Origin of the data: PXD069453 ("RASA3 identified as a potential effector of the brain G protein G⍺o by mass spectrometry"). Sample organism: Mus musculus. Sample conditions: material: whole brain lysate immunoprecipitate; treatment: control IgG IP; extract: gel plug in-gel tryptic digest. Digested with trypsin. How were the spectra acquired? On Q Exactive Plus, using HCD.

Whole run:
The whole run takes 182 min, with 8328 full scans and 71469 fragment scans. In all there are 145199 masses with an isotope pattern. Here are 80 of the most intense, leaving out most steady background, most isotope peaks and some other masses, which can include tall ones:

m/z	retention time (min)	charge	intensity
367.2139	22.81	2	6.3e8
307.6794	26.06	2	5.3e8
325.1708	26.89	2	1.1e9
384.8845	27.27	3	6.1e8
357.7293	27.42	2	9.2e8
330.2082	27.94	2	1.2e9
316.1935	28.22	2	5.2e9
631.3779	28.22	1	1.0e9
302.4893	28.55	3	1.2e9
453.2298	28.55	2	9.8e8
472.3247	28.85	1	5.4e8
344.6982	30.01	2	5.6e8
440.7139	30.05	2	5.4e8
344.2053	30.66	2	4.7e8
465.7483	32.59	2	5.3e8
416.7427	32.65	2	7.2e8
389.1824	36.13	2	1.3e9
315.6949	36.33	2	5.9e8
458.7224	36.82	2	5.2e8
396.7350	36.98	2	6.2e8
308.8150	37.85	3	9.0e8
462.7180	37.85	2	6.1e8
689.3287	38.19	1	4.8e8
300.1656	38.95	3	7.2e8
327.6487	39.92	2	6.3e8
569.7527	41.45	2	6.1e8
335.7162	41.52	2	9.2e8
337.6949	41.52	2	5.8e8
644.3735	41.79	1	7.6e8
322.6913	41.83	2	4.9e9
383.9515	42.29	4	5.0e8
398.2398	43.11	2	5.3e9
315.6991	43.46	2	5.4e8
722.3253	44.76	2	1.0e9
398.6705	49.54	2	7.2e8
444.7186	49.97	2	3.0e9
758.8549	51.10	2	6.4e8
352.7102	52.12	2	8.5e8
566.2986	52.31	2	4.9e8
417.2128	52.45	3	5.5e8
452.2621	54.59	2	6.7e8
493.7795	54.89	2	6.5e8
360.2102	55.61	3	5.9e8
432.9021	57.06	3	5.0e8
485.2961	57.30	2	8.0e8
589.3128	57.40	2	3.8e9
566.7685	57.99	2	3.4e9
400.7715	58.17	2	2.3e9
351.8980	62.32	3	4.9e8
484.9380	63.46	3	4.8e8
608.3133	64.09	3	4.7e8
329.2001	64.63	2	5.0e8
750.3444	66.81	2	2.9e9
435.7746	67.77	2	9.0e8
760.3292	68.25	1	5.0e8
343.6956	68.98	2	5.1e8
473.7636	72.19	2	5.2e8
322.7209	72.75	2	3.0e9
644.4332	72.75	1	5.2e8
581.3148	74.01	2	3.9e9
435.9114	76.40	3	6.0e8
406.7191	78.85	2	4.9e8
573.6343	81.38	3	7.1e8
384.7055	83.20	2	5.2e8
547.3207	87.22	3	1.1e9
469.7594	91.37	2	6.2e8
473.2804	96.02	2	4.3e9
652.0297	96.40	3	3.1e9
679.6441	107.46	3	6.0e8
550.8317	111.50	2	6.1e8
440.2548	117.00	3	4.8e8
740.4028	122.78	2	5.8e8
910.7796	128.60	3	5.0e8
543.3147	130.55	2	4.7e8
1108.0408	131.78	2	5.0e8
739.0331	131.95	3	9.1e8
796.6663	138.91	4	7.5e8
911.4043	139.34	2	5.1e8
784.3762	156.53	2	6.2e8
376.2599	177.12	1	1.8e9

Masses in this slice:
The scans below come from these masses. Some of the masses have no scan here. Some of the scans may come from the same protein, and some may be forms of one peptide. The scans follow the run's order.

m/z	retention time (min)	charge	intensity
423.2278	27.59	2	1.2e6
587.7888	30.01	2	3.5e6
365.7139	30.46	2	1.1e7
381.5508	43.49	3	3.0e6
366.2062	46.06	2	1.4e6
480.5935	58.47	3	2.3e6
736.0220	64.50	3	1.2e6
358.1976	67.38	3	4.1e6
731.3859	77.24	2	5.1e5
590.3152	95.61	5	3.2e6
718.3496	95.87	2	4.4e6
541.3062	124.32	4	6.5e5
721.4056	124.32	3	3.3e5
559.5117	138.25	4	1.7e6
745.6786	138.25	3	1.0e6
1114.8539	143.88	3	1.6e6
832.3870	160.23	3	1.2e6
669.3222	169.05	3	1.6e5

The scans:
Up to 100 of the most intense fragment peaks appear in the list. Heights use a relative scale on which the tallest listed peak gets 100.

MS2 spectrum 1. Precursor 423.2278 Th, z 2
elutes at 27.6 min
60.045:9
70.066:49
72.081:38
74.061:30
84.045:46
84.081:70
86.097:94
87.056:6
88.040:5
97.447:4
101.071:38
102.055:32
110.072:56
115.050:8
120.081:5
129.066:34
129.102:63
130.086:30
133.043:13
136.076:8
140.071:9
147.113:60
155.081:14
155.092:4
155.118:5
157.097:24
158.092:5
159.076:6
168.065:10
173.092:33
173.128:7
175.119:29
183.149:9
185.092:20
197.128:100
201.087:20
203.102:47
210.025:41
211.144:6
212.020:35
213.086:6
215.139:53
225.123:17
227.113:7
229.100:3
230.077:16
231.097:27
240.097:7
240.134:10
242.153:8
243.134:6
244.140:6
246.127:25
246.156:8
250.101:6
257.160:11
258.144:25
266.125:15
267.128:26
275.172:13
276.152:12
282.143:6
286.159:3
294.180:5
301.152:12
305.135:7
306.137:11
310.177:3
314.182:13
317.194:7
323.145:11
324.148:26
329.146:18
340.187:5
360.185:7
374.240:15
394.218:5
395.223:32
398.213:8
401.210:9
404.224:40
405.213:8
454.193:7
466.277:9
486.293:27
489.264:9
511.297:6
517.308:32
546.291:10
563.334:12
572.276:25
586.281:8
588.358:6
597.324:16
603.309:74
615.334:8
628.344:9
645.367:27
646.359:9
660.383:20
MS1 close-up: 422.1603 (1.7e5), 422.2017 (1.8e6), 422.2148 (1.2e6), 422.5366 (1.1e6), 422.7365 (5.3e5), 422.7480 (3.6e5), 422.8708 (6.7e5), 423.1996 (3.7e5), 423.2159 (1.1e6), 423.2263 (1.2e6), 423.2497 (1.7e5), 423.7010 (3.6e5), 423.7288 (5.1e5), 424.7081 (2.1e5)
Potential peptides:
1. AEQLSAAR (99%)
Annotated peaks: 175.119 is y1, 246.156 is y2, 317.194 is y3, 404.224 is y4, 517.308 is y5, 645.367 is y6, 201.087 is b2, 329.146 is b3, 158.092 is y1-NH3, 628.344 is y6-NH3, 314.182 is y6-H2O^2, 173.092 is a2, 301.152 is a3, 60.045 is imm(S), 84.045 is imm(E-H2O), 86.097 is imm(L/I), 101.071 is imm(Q), 102.055 is imm(E)

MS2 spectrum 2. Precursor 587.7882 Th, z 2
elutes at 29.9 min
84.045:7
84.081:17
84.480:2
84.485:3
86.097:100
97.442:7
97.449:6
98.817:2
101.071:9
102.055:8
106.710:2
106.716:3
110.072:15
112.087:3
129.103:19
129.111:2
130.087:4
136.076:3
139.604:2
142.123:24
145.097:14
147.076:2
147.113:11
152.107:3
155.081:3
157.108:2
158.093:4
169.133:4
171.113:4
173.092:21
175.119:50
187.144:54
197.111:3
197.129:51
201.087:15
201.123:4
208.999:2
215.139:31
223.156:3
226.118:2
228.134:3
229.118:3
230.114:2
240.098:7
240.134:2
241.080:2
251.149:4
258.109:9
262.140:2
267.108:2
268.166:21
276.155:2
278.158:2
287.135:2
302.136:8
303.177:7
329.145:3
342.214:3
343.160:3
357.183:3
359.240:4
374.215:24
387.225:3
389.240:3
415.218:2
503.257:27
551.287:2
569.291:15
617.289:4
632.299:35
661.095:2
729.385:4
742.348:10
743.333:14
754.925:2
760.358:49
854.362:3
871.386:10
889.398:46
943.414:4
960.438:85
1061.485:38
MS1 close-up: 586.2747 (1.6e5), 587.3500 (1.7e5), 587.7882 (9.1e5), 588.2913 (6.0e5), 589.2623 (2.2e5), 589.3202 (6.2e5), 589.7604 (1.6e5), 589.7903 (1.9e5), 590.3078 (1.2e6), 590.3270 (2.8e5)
Potential peptides:
1. ITAEQEEAQR (99%)
Annotated peaks: 175.119 is y1, 303.177 is y2, 374.215 is y3, 503.257 is y4, 632.299 is y5, 760.358 is y6, 889.398 is y7, 960.438 is y8, 1061.485 is y9, 215.139 is b2, 415.218 is b4, 157.108 is y1-H2O, 158.093 is y1-NH3, 742.348 is y6-H2O, 743.333 is y6-NH3, 871.386 is y7-H2O, 943.414 is y8-NH3, 197.129 is b2-H2O, 268.166 is b3-H2O, 187.144 is a2, 387.225 is a4, 145.097 is TA-CO internal, 155.081 is TA-H2O internal, 173.092 is TA internal, 201.087 is AE internal, 230.114 is EQ-CO internal, 240.098 is EQ-H2O internal, 258.109 is EQ internal, 302.136 is TAE internal, 329.145 is AEQ internal, 84.045 is imm(E-H2O), 86.097 is imm(L/I), 101.071 is imm(Q), 102.055 is imm(E), 112.087 is imm(R-NH3)

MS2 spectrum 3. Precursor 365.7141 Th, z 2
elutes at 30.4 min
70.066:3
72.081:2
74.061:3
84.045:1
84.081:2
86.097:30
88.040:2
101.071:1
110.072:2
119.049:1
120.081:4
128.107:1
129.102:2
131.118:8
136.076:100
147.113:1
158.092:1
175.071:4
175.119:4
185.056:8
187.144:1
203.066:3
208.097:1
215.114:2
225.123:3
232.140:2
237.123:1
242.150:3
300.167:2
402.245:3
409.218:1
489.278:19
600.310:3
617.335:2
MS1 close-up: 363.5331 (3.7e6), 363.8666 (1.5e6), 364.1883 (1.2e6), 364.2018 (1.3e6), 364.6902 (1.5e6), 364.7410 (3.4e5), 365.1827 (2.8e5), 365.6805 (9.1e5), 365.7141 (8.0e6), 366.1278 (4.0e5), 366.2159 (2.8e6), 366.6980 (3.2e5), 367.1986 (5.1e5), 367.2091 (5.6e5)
Potential peptides:
1. LQSGIGR (99%)
Annotated peaks: 175.119 is y1, 232.140 is y2, 402.245 is y4, 489.278 is y5, 617.335 is y6, 242.150 is b2, 158.092 is y1-NH3, 215.114 is y2-NH3, 600.310 is y6-NH3, 300.167 is y6-H2O^2, 225.123 is b2-NH3, 84.045 is imm(Q-NH3), 86.097 is imm(L/I), 101.071 is imm(Q)

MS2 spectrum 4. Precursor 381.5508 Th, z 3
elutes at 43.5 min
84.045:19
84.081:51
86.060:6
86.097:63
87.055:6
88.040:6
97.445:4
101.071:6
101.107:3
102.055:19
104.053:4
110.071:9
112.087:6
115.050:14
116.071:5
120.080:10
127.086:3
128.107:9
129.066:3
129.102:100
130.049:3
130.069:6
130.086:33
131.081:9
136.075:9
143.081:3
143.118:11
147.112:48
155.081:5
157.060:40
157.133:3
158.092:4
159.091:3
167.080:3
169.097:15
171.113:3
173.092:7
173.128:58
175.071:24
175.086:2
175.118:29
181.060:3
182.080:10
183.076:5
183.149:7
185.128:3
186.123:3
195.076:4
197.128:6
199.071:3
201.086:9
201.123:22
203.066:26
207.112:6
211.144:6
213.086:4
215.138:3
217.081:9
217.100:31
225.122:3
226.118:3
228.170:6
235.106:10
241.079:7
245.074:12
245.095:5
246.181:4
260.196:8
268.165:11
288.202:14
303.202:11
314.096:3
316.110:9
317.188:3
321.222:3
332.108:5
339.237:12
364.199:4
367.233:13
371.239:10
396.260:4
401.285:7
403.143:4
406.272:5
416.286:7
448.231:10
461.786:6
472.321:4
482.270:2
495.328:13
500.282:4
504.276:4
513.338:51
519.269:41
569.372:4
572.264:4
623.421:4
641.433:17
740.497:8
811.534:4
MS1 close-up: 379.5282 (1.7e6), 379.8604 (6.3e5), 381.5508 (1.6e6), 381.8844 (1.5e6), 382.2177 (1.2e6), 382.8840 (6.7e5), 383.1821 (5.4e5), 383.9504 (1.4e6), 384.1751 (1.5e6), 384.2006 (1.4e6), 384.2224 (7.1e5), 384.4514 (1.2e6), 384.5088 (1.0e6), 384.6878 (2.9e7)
Potential peptides:
1. SDEAVKPLGVK (99%)
Annotated peaks: 147.112 is y1, 246.181 is y2, 303.202 is y3, 416.286 is y4, 513.338 is y5, 641.433 is y6, 321.222 is y6^2, 740.497 is y7, 811.534 is y8, 406.272 is y8^2, 203.066 is b2, 332.108 is b3, 403.143 is b4, 129.102 is y1-H2O, 130.086 is y1-NH3, 228.170 is y2-H2O, 461.786 is y9-H2O^2, 314.096 is b3-H2O, 175.071 is a2, 268.165 is PLG internal, 316.110 is DEA internal, 339.237 is KPL internal, 367.233 is PLGV internal, 396.260 is AVKP internal, 84.045 is imm(E-H2O), 84.081 is imm(K-NH3), 86.097 is imm(L/I), 88.040 is imm(D), 101.107 is imm(K), 102.055 is imm(E)

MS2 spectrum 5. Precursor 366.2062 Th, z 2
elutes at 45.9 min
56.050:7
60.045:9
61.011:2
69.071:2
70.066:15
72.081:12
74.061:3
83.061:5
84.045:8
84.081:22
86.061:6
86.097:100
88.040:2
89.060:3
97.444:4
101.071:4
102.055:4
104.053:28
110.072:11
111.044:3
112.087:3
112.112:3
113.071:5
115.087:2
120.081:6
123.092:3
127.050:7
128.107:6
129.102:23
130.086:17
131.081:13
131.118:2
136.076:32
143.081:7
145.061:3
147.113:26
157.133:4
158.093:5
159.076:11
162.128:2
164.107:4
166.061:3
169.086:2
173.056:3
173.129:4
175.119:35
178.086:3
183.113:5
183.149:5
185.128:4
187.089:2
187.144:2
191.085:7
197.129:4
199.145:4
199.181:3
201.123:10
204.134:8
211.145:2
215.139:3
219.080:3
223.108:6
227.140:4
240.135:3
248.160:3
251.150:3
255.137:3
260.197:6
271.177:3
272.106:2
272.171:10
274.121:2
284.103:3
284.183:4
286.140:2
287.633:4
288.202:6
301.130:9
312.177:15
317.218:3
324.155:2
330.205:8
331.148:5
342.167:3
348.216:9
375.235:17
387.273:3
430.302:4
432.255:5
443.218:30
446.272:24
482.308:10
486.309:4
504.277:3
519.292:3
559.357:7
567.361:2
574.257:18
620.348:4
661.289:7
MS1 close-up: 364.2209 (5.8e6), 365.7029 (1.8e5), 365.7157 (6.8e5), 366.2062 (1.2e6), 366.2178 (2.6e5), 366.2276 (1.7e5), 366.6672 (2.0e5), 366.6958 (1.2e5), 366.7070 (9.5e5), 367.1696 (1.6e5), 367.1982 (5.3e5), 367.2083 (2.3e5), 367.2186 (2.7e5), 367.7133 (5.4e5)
Potential peptides:
1. GDLASIR (65%)
2. something unlisted (35%)
Annotated peaks: 175.119 is y1, 288.202 is y2, 375.235 is y3, 446.272 is y4, 559.357 is y5, 173.056 is b2, 286.140 is b3, 158.093 is y1-NH3, 271.177 is y2-NH3, 145.061 is a2, 60.045 is imm(S), 86.097 is imm(L/I), 88.040 is imm(D), 112.087 is imm(R-NH3)

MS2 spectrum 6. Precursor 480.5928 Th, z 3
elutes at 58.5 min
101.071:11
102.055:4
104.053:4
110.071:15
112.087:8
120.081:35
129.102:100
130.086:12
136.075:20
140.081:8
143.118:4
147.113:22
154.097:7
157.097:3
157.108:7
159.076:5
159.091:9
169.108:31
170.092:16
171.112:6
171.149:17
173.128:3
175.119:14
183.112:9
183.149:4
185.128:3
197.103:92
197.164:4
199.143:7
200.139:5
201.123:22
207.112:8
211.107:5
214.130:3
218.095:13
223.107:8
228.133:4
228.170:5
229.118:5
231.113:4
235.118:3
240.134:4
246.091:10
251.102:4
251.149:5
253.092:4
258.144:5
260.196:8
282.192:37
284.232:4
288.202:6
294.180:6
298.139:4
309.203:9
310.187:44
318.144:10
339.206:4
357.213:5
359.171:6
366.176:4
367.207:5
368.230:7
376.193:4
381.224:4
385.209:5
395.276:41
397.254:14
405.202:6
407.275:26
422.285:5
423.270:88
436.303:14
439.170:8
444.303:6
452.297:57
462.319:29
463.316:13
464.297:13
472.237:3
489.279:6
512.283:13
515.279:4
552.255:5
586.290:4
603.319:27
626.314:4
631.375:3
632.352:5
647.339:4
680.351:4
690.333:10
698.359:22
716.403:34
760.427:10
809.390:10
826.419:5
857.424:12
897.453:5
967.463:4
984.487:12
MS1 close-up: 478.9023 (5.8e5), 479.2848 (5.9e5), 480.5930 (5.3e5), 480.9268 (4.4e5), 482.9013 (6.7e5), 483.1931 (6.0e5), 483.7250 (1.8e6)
Potential peptides:
1. VKEVSAQWDHLK (90%)
Annotated peaks: 147.113 is y1, 260.196 is y2, 397.254 is y3, 512.283 is y4, 698.359 is y5, 826.419 is y6, 897.453 is y7, 984.487 is y8, 228.170 is b2, 357.213 is b3, 129.102 is y1-H2O, 130.086 is y1-NH3, 680.351 is y5-H2O, 809.390 is y6-NH3, 405.202 is y6-NH3^2, 967.463 is y8-NH3, 101.071 is imm(Q), 102.055 is imm(E), 110.071 is imm(H), 159.091 is imm(W)

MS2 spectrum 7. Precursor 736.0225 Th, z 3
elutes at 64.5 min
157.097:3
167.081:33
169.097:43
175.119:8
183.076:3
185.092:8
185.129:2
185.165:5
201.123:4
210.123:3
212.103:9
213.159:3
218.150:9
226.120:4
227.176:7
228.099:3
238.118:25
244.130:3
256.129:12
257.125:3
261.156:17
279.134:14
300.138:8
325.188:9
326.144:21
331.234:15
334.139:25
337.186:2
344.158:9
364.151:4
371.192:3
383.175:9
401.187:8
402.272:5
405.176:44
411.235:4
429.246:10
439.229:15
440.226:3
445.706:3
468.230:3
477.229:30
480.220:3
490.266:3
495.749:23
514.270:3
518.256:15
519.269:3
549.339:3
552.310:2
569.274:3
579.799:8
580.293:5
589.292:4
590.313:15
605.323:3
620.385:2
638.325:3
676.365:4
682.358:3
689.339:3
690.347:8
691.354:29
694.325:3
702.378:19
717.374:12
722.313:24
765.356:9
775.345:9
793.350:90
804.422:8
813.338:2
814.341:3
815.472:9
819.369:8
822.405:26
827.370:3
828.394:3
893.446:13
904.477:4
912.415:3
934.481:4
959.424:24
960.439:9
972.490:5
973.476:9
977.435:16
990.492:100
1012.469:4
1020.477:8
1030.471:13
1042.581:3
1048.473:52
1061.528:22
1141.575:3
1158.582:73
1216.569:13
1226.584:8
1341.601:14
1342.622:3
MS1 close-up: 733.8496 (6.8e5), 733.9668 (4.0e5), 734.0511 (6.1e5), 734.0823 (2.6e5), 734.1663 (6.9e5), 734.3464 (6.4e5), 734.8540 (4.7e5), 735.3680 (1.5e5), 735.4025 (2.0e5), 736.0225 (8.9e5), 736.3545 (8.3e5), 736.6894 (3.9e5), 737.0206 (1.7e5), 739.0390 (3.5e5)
Potential peptides:
1. KSTC[+57.0215]SSAAPSAPAPAMTISENK (99%)
Annotated peaks: 261.156 is y2, 477.229 is y4, 590.313 is y5, 691.354 is y6, 822.405 is y7, 893.446 is y8, 990.492 is y9, 495.749 is y9^2, 1061.528 is y10, 1158.582 is y11, 579.799 is y11^2, 326.144 is b6^2, 722.313 is b7, 793.350 is b8, 445.706 is b9^2, 977.435 is b10, 1048.473 is b11, 1216.569 is b13, 1030.471 is b21^2, 244.130 is y2-NH3, 972.490 is y9-H2O, 775.345 is b8-H2O, 959.424 is b10-H2O, 480.220 is b10-H2O^2, 765.356 is a8, 1020.477 is a11, 157.097 is PS-CO internal, 167.081 is PS-H2O internal, 169.097 is AP internal, 185.092 is PS internal, 201.123 is IS internal, 238.118 is APS-H2O internal, 256.129 is APS internal, 300.138 is PAM internal, 337.186 is APAP internal, 401.187 is PAMT internal, 468.230 is PAPAM internal, 514.270 is PAMTI internal, 569.274 is PAPAMT internal

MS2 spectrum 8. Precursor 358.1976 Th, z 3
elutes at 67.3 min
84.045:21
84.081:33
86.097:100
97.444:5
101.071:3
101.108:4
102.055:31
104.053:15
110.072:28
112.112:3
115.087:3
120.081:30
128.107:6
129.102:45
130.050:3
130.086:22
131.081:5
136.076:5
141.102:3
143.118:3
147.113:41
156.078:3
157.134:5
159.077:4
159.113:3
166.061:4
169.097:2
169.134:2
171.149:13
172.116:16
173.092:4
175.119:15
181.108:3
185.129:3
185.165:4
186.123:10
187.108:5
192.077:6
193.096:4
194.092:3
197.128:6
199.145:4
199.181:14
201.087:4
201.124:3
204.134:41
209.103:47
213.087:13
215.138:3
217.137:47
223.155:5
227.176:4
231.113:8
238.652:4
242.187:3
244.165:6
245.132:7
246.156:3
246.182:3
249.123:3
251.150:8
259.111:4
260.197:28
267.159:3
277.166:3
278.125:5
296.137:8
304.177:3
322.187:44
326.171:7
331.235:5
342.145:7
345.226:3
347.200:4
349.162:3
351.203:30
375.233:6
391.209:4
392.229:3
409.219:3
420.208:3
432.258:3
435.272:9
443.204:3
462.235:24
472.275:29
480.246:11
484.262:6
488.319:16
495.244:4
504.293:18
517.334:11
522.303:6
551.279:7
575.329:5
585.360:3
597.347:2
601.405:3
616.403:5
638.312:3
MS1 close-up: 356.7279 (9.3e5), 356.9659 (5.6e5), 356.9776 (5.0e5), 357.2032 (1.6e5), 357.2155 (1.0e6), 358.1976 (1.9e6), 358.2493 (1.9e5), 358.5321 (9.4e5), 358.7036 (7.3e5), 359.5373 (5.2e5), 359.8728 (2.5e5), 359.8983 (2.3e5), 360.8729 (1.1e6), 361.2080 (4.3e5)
Potential peptides:
1. AHILSAEFGK (99%)
Annotated peaks: 147.113 is y1, 204.134 is y2, 351.203 is y3, 480.246 is y4, 551.279 is y5, 638.312 is y6, 209.103 is b2, 322.187 is b3, 435.272 is b4, 522.303 is b5, 129.102 is y1-H2O, 130.086 is y1-NH3, 186.123 is y2-H2O, 187.108 is y2-NH3, 462.235 is y4-H2O, 304.177 is b3-H2O, 504.293 is b5-H2O, 575.329 is b6-H2O, 181.108 is a2, 131.081 is SA-CO internal, 159.077 is SA internal, 173.092 is AE-CO internal, 199.181 is IL-CO internal, 201.087 is AE internal, 201.124 is LS internal, 223.155 is HI-CO internal, 227.176 is IL internal, 251.150 is HI internal, 84.045 is imm(E-H2O), 84.081 is imm(K-NH3), 86.097 is imm(L/I), 101.108 is imm(K), 102.055 is imm(E), 110.072 is imm(H), 120.081 is imm(F)

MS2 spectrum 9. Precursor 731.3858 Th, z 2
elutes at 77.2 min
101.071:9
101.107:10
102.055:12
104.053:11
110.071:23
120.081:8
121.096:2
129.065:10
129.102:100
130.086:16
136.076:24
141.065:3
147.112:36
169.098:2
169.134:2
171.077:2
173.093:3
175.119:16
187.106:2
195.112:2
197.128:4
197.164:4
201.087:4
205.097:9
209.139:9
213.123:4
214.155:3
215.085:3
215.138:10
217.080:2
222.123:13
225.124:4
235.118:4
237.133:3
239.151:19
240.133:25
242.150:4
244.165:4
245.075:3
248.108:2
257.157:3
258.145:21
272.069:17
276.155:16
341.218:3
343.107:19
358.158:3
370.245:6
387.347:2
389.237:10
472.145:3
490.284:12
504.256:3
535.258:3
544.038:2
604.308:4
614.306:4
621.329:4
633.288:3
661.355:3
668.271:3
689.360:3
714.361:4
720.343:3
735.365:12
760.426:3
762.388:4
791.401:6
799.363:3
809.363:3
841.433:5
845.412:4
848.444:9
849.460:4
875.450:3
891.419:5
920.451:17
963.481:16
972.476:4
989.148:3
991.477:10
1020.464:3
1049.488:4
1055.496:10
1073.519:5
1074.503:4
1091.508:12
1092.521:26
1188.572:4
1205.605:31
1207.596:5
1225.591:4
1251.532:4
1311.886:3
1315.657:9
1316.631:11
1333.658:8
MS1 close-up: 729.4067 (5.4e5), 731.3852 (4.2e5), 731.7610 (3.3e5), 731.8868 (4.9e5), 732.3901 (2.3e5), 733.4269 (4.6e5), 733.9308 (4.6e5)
Potential peptides:
1. KQIEDLNMTLEK (99%)
Annotated peaks: 147.112 is y1, 276.155 is y2, 389.237 is y3, 490.284 is y4, 621.329 is y5, 735.365 is y6, 848.444 is y7, 963.481 is y8, 1092.521 is y9, 1205.605 is y10, 1333.658 is y11, 257.157 is b2, 370.245 is b3, 614.306 is b5, 841.433 is b7, 972.476 is b8, 1073.519 is b9, 1315.657 is b11, 129.102 is y1-H2O, 130.086 is y1-NH3, 258.145 is y2-H2O, 604.308 is y5-NH3, 1074.503 is y9-H2O, 1188.572 is y10-NH3, 1316.631 is y11-NH3, 239.151 is b2-H2O, 240.133 is b2-NH3, 1055.496 is b9-H2O, 101.107 is a1, 197.128 is TL-H2O internal, 214.155 is QI-CO internal, 215.138 is TL internal, 217.080 is ED-CO internal, 242.150 is QI internal, 245.075 is ED internal, 358.158 is IED internal, 101.071 is imm(Q), 102.055 is imm(E), 104.053 is imm(M)

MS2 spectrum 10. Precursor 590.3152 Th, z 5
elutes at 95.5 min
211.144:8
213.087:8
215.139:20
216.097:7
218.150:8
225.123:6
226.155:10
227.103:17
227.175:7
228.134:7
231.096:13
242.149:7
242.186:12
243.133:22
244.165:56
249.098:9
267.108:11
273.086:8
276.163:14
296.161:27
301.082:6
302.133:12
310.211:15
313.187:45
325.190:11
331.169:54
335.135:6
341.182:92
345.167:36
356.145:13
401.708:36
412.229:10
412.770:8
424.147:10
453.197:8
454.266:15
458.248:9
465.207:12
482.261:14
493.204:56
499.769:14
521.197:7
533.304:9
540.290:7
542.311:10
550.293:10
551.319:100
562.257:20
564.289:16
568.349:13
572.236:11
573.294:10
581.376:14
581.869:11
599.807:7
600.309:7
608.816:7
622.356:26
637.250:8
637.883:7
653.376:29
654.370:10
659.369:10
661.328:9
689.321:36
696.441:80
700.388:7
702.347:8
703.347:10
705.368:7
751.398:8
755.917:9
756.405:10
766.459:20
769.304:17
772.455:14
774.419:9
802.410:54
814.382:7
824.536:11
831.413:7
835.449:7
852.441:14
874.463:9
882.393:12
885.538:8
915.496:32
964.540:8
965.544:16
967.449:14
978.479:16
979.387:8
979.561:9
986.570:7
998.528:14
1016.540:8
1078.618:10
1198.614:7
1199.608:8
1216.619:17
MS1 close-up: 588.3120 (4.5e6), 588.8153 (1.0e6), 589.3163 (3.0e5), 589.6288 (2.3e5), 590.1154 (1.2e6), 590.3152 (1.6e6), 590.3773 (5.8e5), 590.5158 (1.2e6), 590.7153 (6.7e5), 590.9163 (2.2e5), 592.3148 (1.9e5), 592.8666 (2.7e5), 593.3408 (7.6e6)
Potential peptides:
1. VLVLC[+57.0215]LQQMNSFLSRYKDEAQLYK selected as M+1 (25%)
2. something unlisted (75%)
Annotated peaks: 551.319 is y4, 276.163 is y4^2, 622.356 is y5, 751.398 is y6, 874.463 is y14^2, 1198.614 is b20^2

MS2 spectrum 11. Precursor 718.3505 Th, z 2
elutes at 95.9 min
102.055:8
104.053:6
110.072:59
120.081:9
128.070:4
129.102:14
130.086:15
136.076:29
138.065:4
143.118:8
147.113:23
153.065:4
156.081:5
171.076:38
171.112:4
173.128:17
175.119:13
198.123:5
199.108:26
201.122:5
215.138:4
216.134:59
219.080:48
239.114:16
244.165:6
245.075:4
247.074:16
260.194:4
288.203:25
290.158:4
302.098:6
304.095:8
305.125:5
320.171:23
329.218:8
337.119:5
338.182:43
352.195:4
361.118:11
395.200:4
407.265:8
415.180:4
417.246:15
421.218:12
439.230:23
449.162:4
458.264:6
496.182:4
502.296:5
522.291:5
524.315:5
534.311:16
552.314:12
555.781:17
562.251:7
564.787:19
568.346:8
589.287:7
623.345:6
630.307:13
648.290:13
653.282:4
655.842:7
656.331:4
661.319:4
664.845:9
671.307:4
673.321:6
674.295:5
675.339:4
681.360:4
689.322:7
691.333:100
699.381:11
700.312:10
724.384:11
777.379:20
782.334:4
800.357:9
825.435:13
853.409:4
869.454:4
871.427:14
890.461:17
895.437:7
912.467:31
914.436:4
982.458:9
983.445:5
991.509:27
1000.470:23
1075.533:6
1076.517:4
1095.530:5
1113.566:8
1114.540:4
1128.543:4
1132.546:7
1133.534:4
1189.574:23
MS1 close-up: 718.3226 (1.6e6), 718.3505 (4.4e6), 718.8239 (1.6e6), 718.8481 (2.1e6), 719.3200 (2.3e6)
Potential peptides:
1. TVKC[+57.0215]WLADTGER (30%)
2. something unlisted (70%)
Annotated peaks: 175.119 is y1, 648.290 is y6, 201.122 is b2, 329.218 is b3, 675.339 is b5, 1075.533 is b9, 1132.546 is b10, 421.218 is b7-H2O^2, 1114.540 is b10-H2O, 173.128 is a2, 102.055 is imm(E)
Probably co-isolated: DMGGYSTTTDFIK, 2+, precursor 718.32. Ions: 147.113 is y1, 247.074 is b2, 304.095 is b3, 361.118 is b4, 407.265 is y3, 522.291 is y4, 724.384 is y6, 825.435 is y7, 912.467 is y8, 1189.574 is y11

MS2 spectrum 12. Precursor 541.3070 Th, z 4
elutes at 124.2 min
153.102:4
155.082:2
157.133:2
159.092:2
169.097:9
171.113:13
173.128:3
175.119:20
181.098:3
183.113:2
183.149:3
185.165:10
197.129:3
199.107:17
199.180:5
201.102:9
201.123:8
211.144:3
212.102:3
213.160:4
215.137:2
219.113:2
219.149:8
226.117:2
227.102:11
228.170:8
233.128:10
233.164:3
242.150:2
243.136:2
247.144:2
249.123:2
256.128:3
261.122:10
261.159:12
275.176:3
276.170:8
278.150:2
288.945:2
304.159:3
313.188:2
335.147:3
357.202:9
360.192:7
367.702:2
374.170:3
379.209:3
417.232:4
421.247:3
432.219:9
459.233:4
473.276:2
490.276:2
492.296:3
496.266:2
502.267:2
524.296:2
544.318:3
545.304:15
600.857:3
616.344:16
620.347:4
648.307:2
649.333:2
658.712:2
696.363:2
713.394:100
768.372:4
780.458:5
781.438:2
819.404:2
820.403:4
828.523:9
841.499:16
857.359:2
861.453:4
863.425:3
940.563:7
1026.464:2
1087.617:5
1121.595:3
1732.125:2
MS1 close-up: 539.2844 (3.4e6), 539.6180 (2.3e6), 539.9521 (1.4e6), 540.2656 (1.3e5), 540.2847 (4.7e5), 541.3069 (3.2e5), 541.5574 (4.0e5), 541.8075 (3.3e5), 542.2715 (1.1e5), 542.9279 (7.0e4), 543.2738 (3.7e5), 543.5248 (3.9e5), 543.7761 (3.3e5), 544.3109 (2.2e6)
Potential peptides:
1. TPEFKPYVIFVKPAIQER (99%)
Annotated peaks: 175.119 is y1, 304.159 is y2, 432.219 is y3, 545.304 is y4, 616.344 is y5, 713.394 is y6, 357.202 is y6^2, 841.499 is y7, 421.247 is y7^2, 940.563 is y8, 1087.617 is y9, 544.318 is y9^2, 600.857 is y10^2, 780.458 is y13^2, 199.107 is b2, 863.425 is b7, 620.347 is b16^3, 696.363 is y6-NH3, 181.098 is b2-H2O, 171.113 is a2, 169.097 is PA internal, 185.165 is VI-CO internal, 213.160 is VI internal, 219.149 is FV-CO internal, 227.102 is PE internal, 228.170 is VK internal, 233.128 is PY-CO internal, 233.164 is IF-CO internal, 242.150 is IQ internal, 247.144 is FV internal, 261.122 is PY internal, 261.159 is IF internal, 276.170 is FK internal, 313.188 is AIQ internal, 360.192 is PYV internal, 374.170 is PEF internal, 473.276 is PYVI internal, 502.267 is PEFK internal

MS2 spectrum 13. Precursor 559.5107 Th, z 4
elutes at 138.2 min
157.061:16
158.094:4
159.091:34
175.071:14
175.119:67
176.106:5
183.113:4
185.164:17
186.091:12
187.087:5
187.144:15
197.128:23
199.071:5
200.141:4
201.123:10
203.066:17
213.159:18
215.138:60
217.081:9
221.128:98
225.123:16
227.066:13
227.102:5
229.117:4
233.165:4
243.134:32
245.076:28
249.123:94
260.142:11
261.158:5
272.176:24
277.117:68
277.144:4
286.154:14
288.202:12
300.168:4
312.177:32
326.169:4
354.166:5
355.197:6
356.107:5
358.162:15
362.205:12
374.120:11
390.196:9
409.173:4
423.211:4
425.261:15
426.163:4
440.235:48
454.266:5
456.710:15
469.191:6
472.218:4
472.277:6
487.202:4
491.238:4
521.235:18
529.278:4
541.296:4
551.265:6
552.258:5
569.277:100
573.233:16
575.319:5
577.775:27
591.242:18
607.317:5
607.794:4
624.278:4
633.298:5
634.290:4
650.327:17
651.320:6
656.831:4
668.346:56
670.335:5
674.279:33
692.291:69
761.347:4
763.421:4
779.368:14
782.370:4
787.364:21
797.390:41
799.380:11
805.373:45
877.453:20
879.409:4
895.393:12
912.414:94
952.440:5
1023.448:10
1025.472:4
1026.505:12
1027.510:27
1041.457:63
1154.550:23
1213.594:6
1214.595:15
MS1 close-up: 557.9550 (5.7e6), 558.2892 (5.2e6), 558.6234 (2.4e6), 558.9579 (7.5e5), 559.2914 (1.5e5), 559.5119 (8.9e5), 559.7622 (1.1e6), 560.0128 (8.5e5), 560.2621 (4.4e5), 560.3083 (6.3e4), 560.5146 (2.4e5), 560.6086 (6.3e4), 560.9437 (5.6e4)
Potential peptides:
1. SDMKETIFELEDEVEQHR (99%)
Annotated peaks: 175.119 is y1, 312.177 is y2, 440.235 is y3, 569.277 is y4, 668.346 is y5, 797.390 is y6, 912.414 is y7, 456.710 is y7^2, 1041.457 is y8, 521.235 is y8^2, 1154.550 is y9, 577.775 is y9^2, 203.066 is b2, 591.242 is b5, 692.291 is b6, 805.373 is b7, 952.440 is b8, 158.094 is y1-NH3, 423.211 is y3-NH3, 551.265 is y4-H2O, 651.320 is y5-NH3, 390.196 is y6-H2O^2, 895.393 is y7-NH3, 1023.448 is y8-H2O, 573.233 is b5-H2O, 674.279 is b6-H2O, 787.364 is b7-H2O, 175.071 is a2, 187.144 is TI-CO internal, 197.128 is TI-H2O internal, 201.123 is EV-CO internal, 215.138 is TI internal, 217.081 is ED-CO internal, 225.123 is EL-H2O internal, 227.066 is ED-H2O internal, 229.117 is EV internal, 233.165 is IF-CO internal, 243.134 is EL internal, 245.076 is ED internal, 249.123 is FE-CO internal, 260.142 is MK internal, 261.158 is IF internal, 277.117 is FE internal, 356.107 is EDE-H2O internal, 358.162 is LED internal, 362.205 is TIF internal, 374.120 is EDE internal, 472.277 is KETI internal, 487.202 is ELED internal

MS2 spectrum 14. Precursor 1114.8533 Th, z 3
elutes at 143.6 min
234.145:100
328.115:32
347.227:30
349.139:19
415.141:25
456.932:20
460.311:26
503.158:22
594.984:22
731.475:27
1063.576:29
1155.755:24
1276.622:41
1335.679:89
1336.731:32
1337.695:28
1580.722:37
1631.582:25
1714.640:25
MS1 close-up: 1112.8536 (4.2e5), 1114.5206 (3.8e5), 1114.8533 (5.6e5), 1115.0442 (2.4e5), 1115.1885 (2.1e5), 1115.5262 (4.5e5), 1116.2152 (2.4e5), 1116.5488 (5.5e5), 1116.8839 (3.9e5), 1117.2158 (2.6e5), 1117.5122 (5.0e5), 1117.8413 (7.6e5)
Potential peptides:
1. EALHTTGYEM[+15.9949]SFN[+0.9840]GSPRSHYLADSDPLISK selected as M+2 (60%)
2. something unlisted (40%)
Annotated peaks: 234.145 is y2, 347.227 is y3, 460.311 is y4

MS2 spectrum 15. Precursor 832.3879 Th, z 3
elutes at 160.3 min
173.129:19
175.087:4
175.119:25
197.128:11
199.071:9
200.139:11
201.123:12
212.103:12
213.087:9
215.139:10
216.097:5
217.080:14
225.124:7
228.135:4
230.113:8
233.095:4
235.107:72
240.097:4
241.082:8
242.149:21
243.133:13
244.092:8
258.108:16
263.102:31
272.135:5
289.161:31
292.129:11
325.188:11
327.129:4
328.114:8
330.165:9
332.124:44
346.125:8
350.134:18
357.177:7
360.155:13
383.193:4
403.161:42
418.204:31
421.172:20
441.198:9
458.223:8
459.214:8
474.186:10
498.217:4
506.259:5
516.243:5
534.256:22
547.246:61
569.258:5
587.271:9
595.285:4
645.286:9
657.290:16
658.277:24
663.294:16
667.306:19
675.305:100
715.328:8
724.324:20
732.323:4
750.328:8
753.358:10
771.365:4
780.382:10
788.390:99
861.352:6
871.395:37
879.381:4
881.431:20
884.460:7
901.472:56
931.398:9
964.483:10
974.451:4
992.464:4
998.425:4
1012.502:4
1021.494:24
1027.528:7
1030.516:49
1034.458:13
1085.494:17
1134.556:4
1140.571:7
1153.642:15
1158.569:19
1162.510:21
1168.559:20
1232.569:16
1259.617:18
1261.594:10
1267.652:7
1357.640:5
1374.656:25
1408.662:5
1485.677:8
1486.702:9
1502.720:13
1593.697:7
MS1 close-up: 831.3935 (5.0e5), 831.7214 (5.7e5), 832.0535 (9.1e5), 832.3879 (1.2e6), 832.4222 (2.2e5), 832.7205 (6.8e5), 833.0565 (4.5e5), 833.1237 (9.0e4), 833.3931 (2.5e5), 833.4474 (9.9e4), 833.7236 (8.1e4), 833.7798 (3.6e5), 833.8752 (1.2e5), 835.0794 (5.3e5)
Potential peptides:
1. HLSQEEFYQVFGM[+15.9949]TISEFER selected as M+2 (90%)
Annotated peaks: 175.119 is y1, 667.306 is y5, 780.382 is y6, 881.431 is y7, 1085.494 is y9, 1232.569 is y10, 595.285 is b5, 724.324 is b6, 871.395 is b7, 1034.458 is b8, 1162.510 is b9, 1261.594 is b10, 1408.662 is b11, 1021.494 is y9-CH4SO, 1168.559 is y10-CH4SO

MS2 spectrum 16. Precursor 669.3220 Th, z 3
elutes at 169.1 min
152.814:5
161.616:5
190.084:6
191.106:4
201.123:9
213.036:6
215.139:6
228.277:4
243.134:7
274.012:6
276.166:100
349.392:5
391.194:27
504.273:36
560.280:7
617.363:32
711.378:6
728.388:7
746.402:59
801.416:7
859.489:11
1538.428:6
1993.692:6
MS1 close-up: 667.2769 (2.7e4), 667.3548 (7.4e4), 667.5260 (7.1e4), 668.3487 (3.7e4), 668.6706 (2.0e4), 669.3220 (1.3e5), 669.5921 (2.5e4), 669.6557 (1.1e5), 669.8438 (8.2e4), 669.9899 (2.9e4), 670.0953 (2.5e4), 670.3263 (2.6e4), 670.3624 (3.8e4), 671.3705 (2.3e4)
Potential peptides:
1. DGLNDM[+15.9949]WADLLELIDTR (90%)
Annotated peaks: 276.166 is y2, 391.194 is y3, 504.273 is y4, 617.363 is y5, 746.402 is y6, 859.489 is y7, 728.388 is y6-H2O, 215.139 is LE-CO internal, 243.134 is LE internal

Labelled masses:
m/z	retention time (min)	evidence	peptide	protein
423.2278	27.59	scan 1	AEQLSAAR	Sptb
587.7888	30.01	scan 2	ITAEQEEAQR	Slc8a2
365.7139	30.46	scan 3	LQSGIGR	Ablim3
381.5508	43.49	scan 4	SDEAVKPLGVK	Fasn
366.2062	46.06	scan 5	GDLASIR (uncertain)	Fasn, if the peptide is right
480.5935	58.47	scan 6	VKEVSAQWDHLK	Sptb
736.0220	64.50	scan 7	KSTC[+57.0215]SSAAPSAPAPAMTISENK	Specc1l
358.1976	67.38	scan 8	AHILSAEFGK	Sptb
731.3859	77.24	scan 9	KQIEDLNMTLEK	Specc1l
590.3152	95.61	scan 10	VLVLC[+57.0215]LQQMNSFLSRYKDEAQLYK selected as M+1 (only a guess)	Exoc3, if the peptide is right
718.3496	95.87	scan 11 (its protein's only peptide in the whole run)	TVKC[+57.0215]WLADTGER (only a guess)	Wdr86, if the peptide is right (rests on one peptide)
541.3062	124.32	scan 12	TPEFKPYVIFVKPAIQER	Mpp3
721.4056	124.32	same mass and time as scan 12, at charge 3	TPEFKPYVIFVKPAIQER	Mpp3
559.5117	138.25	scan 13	SDMKETIFELEDEVEQHR	Specc1l
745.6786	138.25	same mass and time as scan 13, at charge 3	SDMKETIFELEDEVEQHR	Specc1l
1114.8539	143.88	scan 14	EALHTTGYEM[+15.9949]SFN[+0.9840]GSPRSHYLADSDPLISK selected as M+2 (uncertain)	Ablim3, if the peptide is right
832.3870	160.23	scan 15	HLSQEEFYQVFGM[+15.9949]TISEFER selected as M+2	Ablim3
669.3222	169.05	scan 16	DGLNDM[+15.9949]WADLLELIDTR	Sptb

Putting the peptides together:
- Scans 1, 6, 8 and 16: 4 peptides of Spectrin beta chain, erythrocytic (Sptb, P15508). These scans cover residues 541-550, 710-721, 1364-1371 and 1764-1780 of its 2128 residues.
- Scans 3 and 15: 2 peptides of Actin-binding LIM protein 3 (Ablim3, Q69ZX8). These scans cover residues 517-523 and 647-666 of its 682 residues. Scan 14 may belong here too.
- Scans 7, 9 and 13: 3 peptides of Cytospin-A (Specc1l, Q2KN98). These scans cover residues 76-97, 661-672 and 685-702 of its 1118 residues.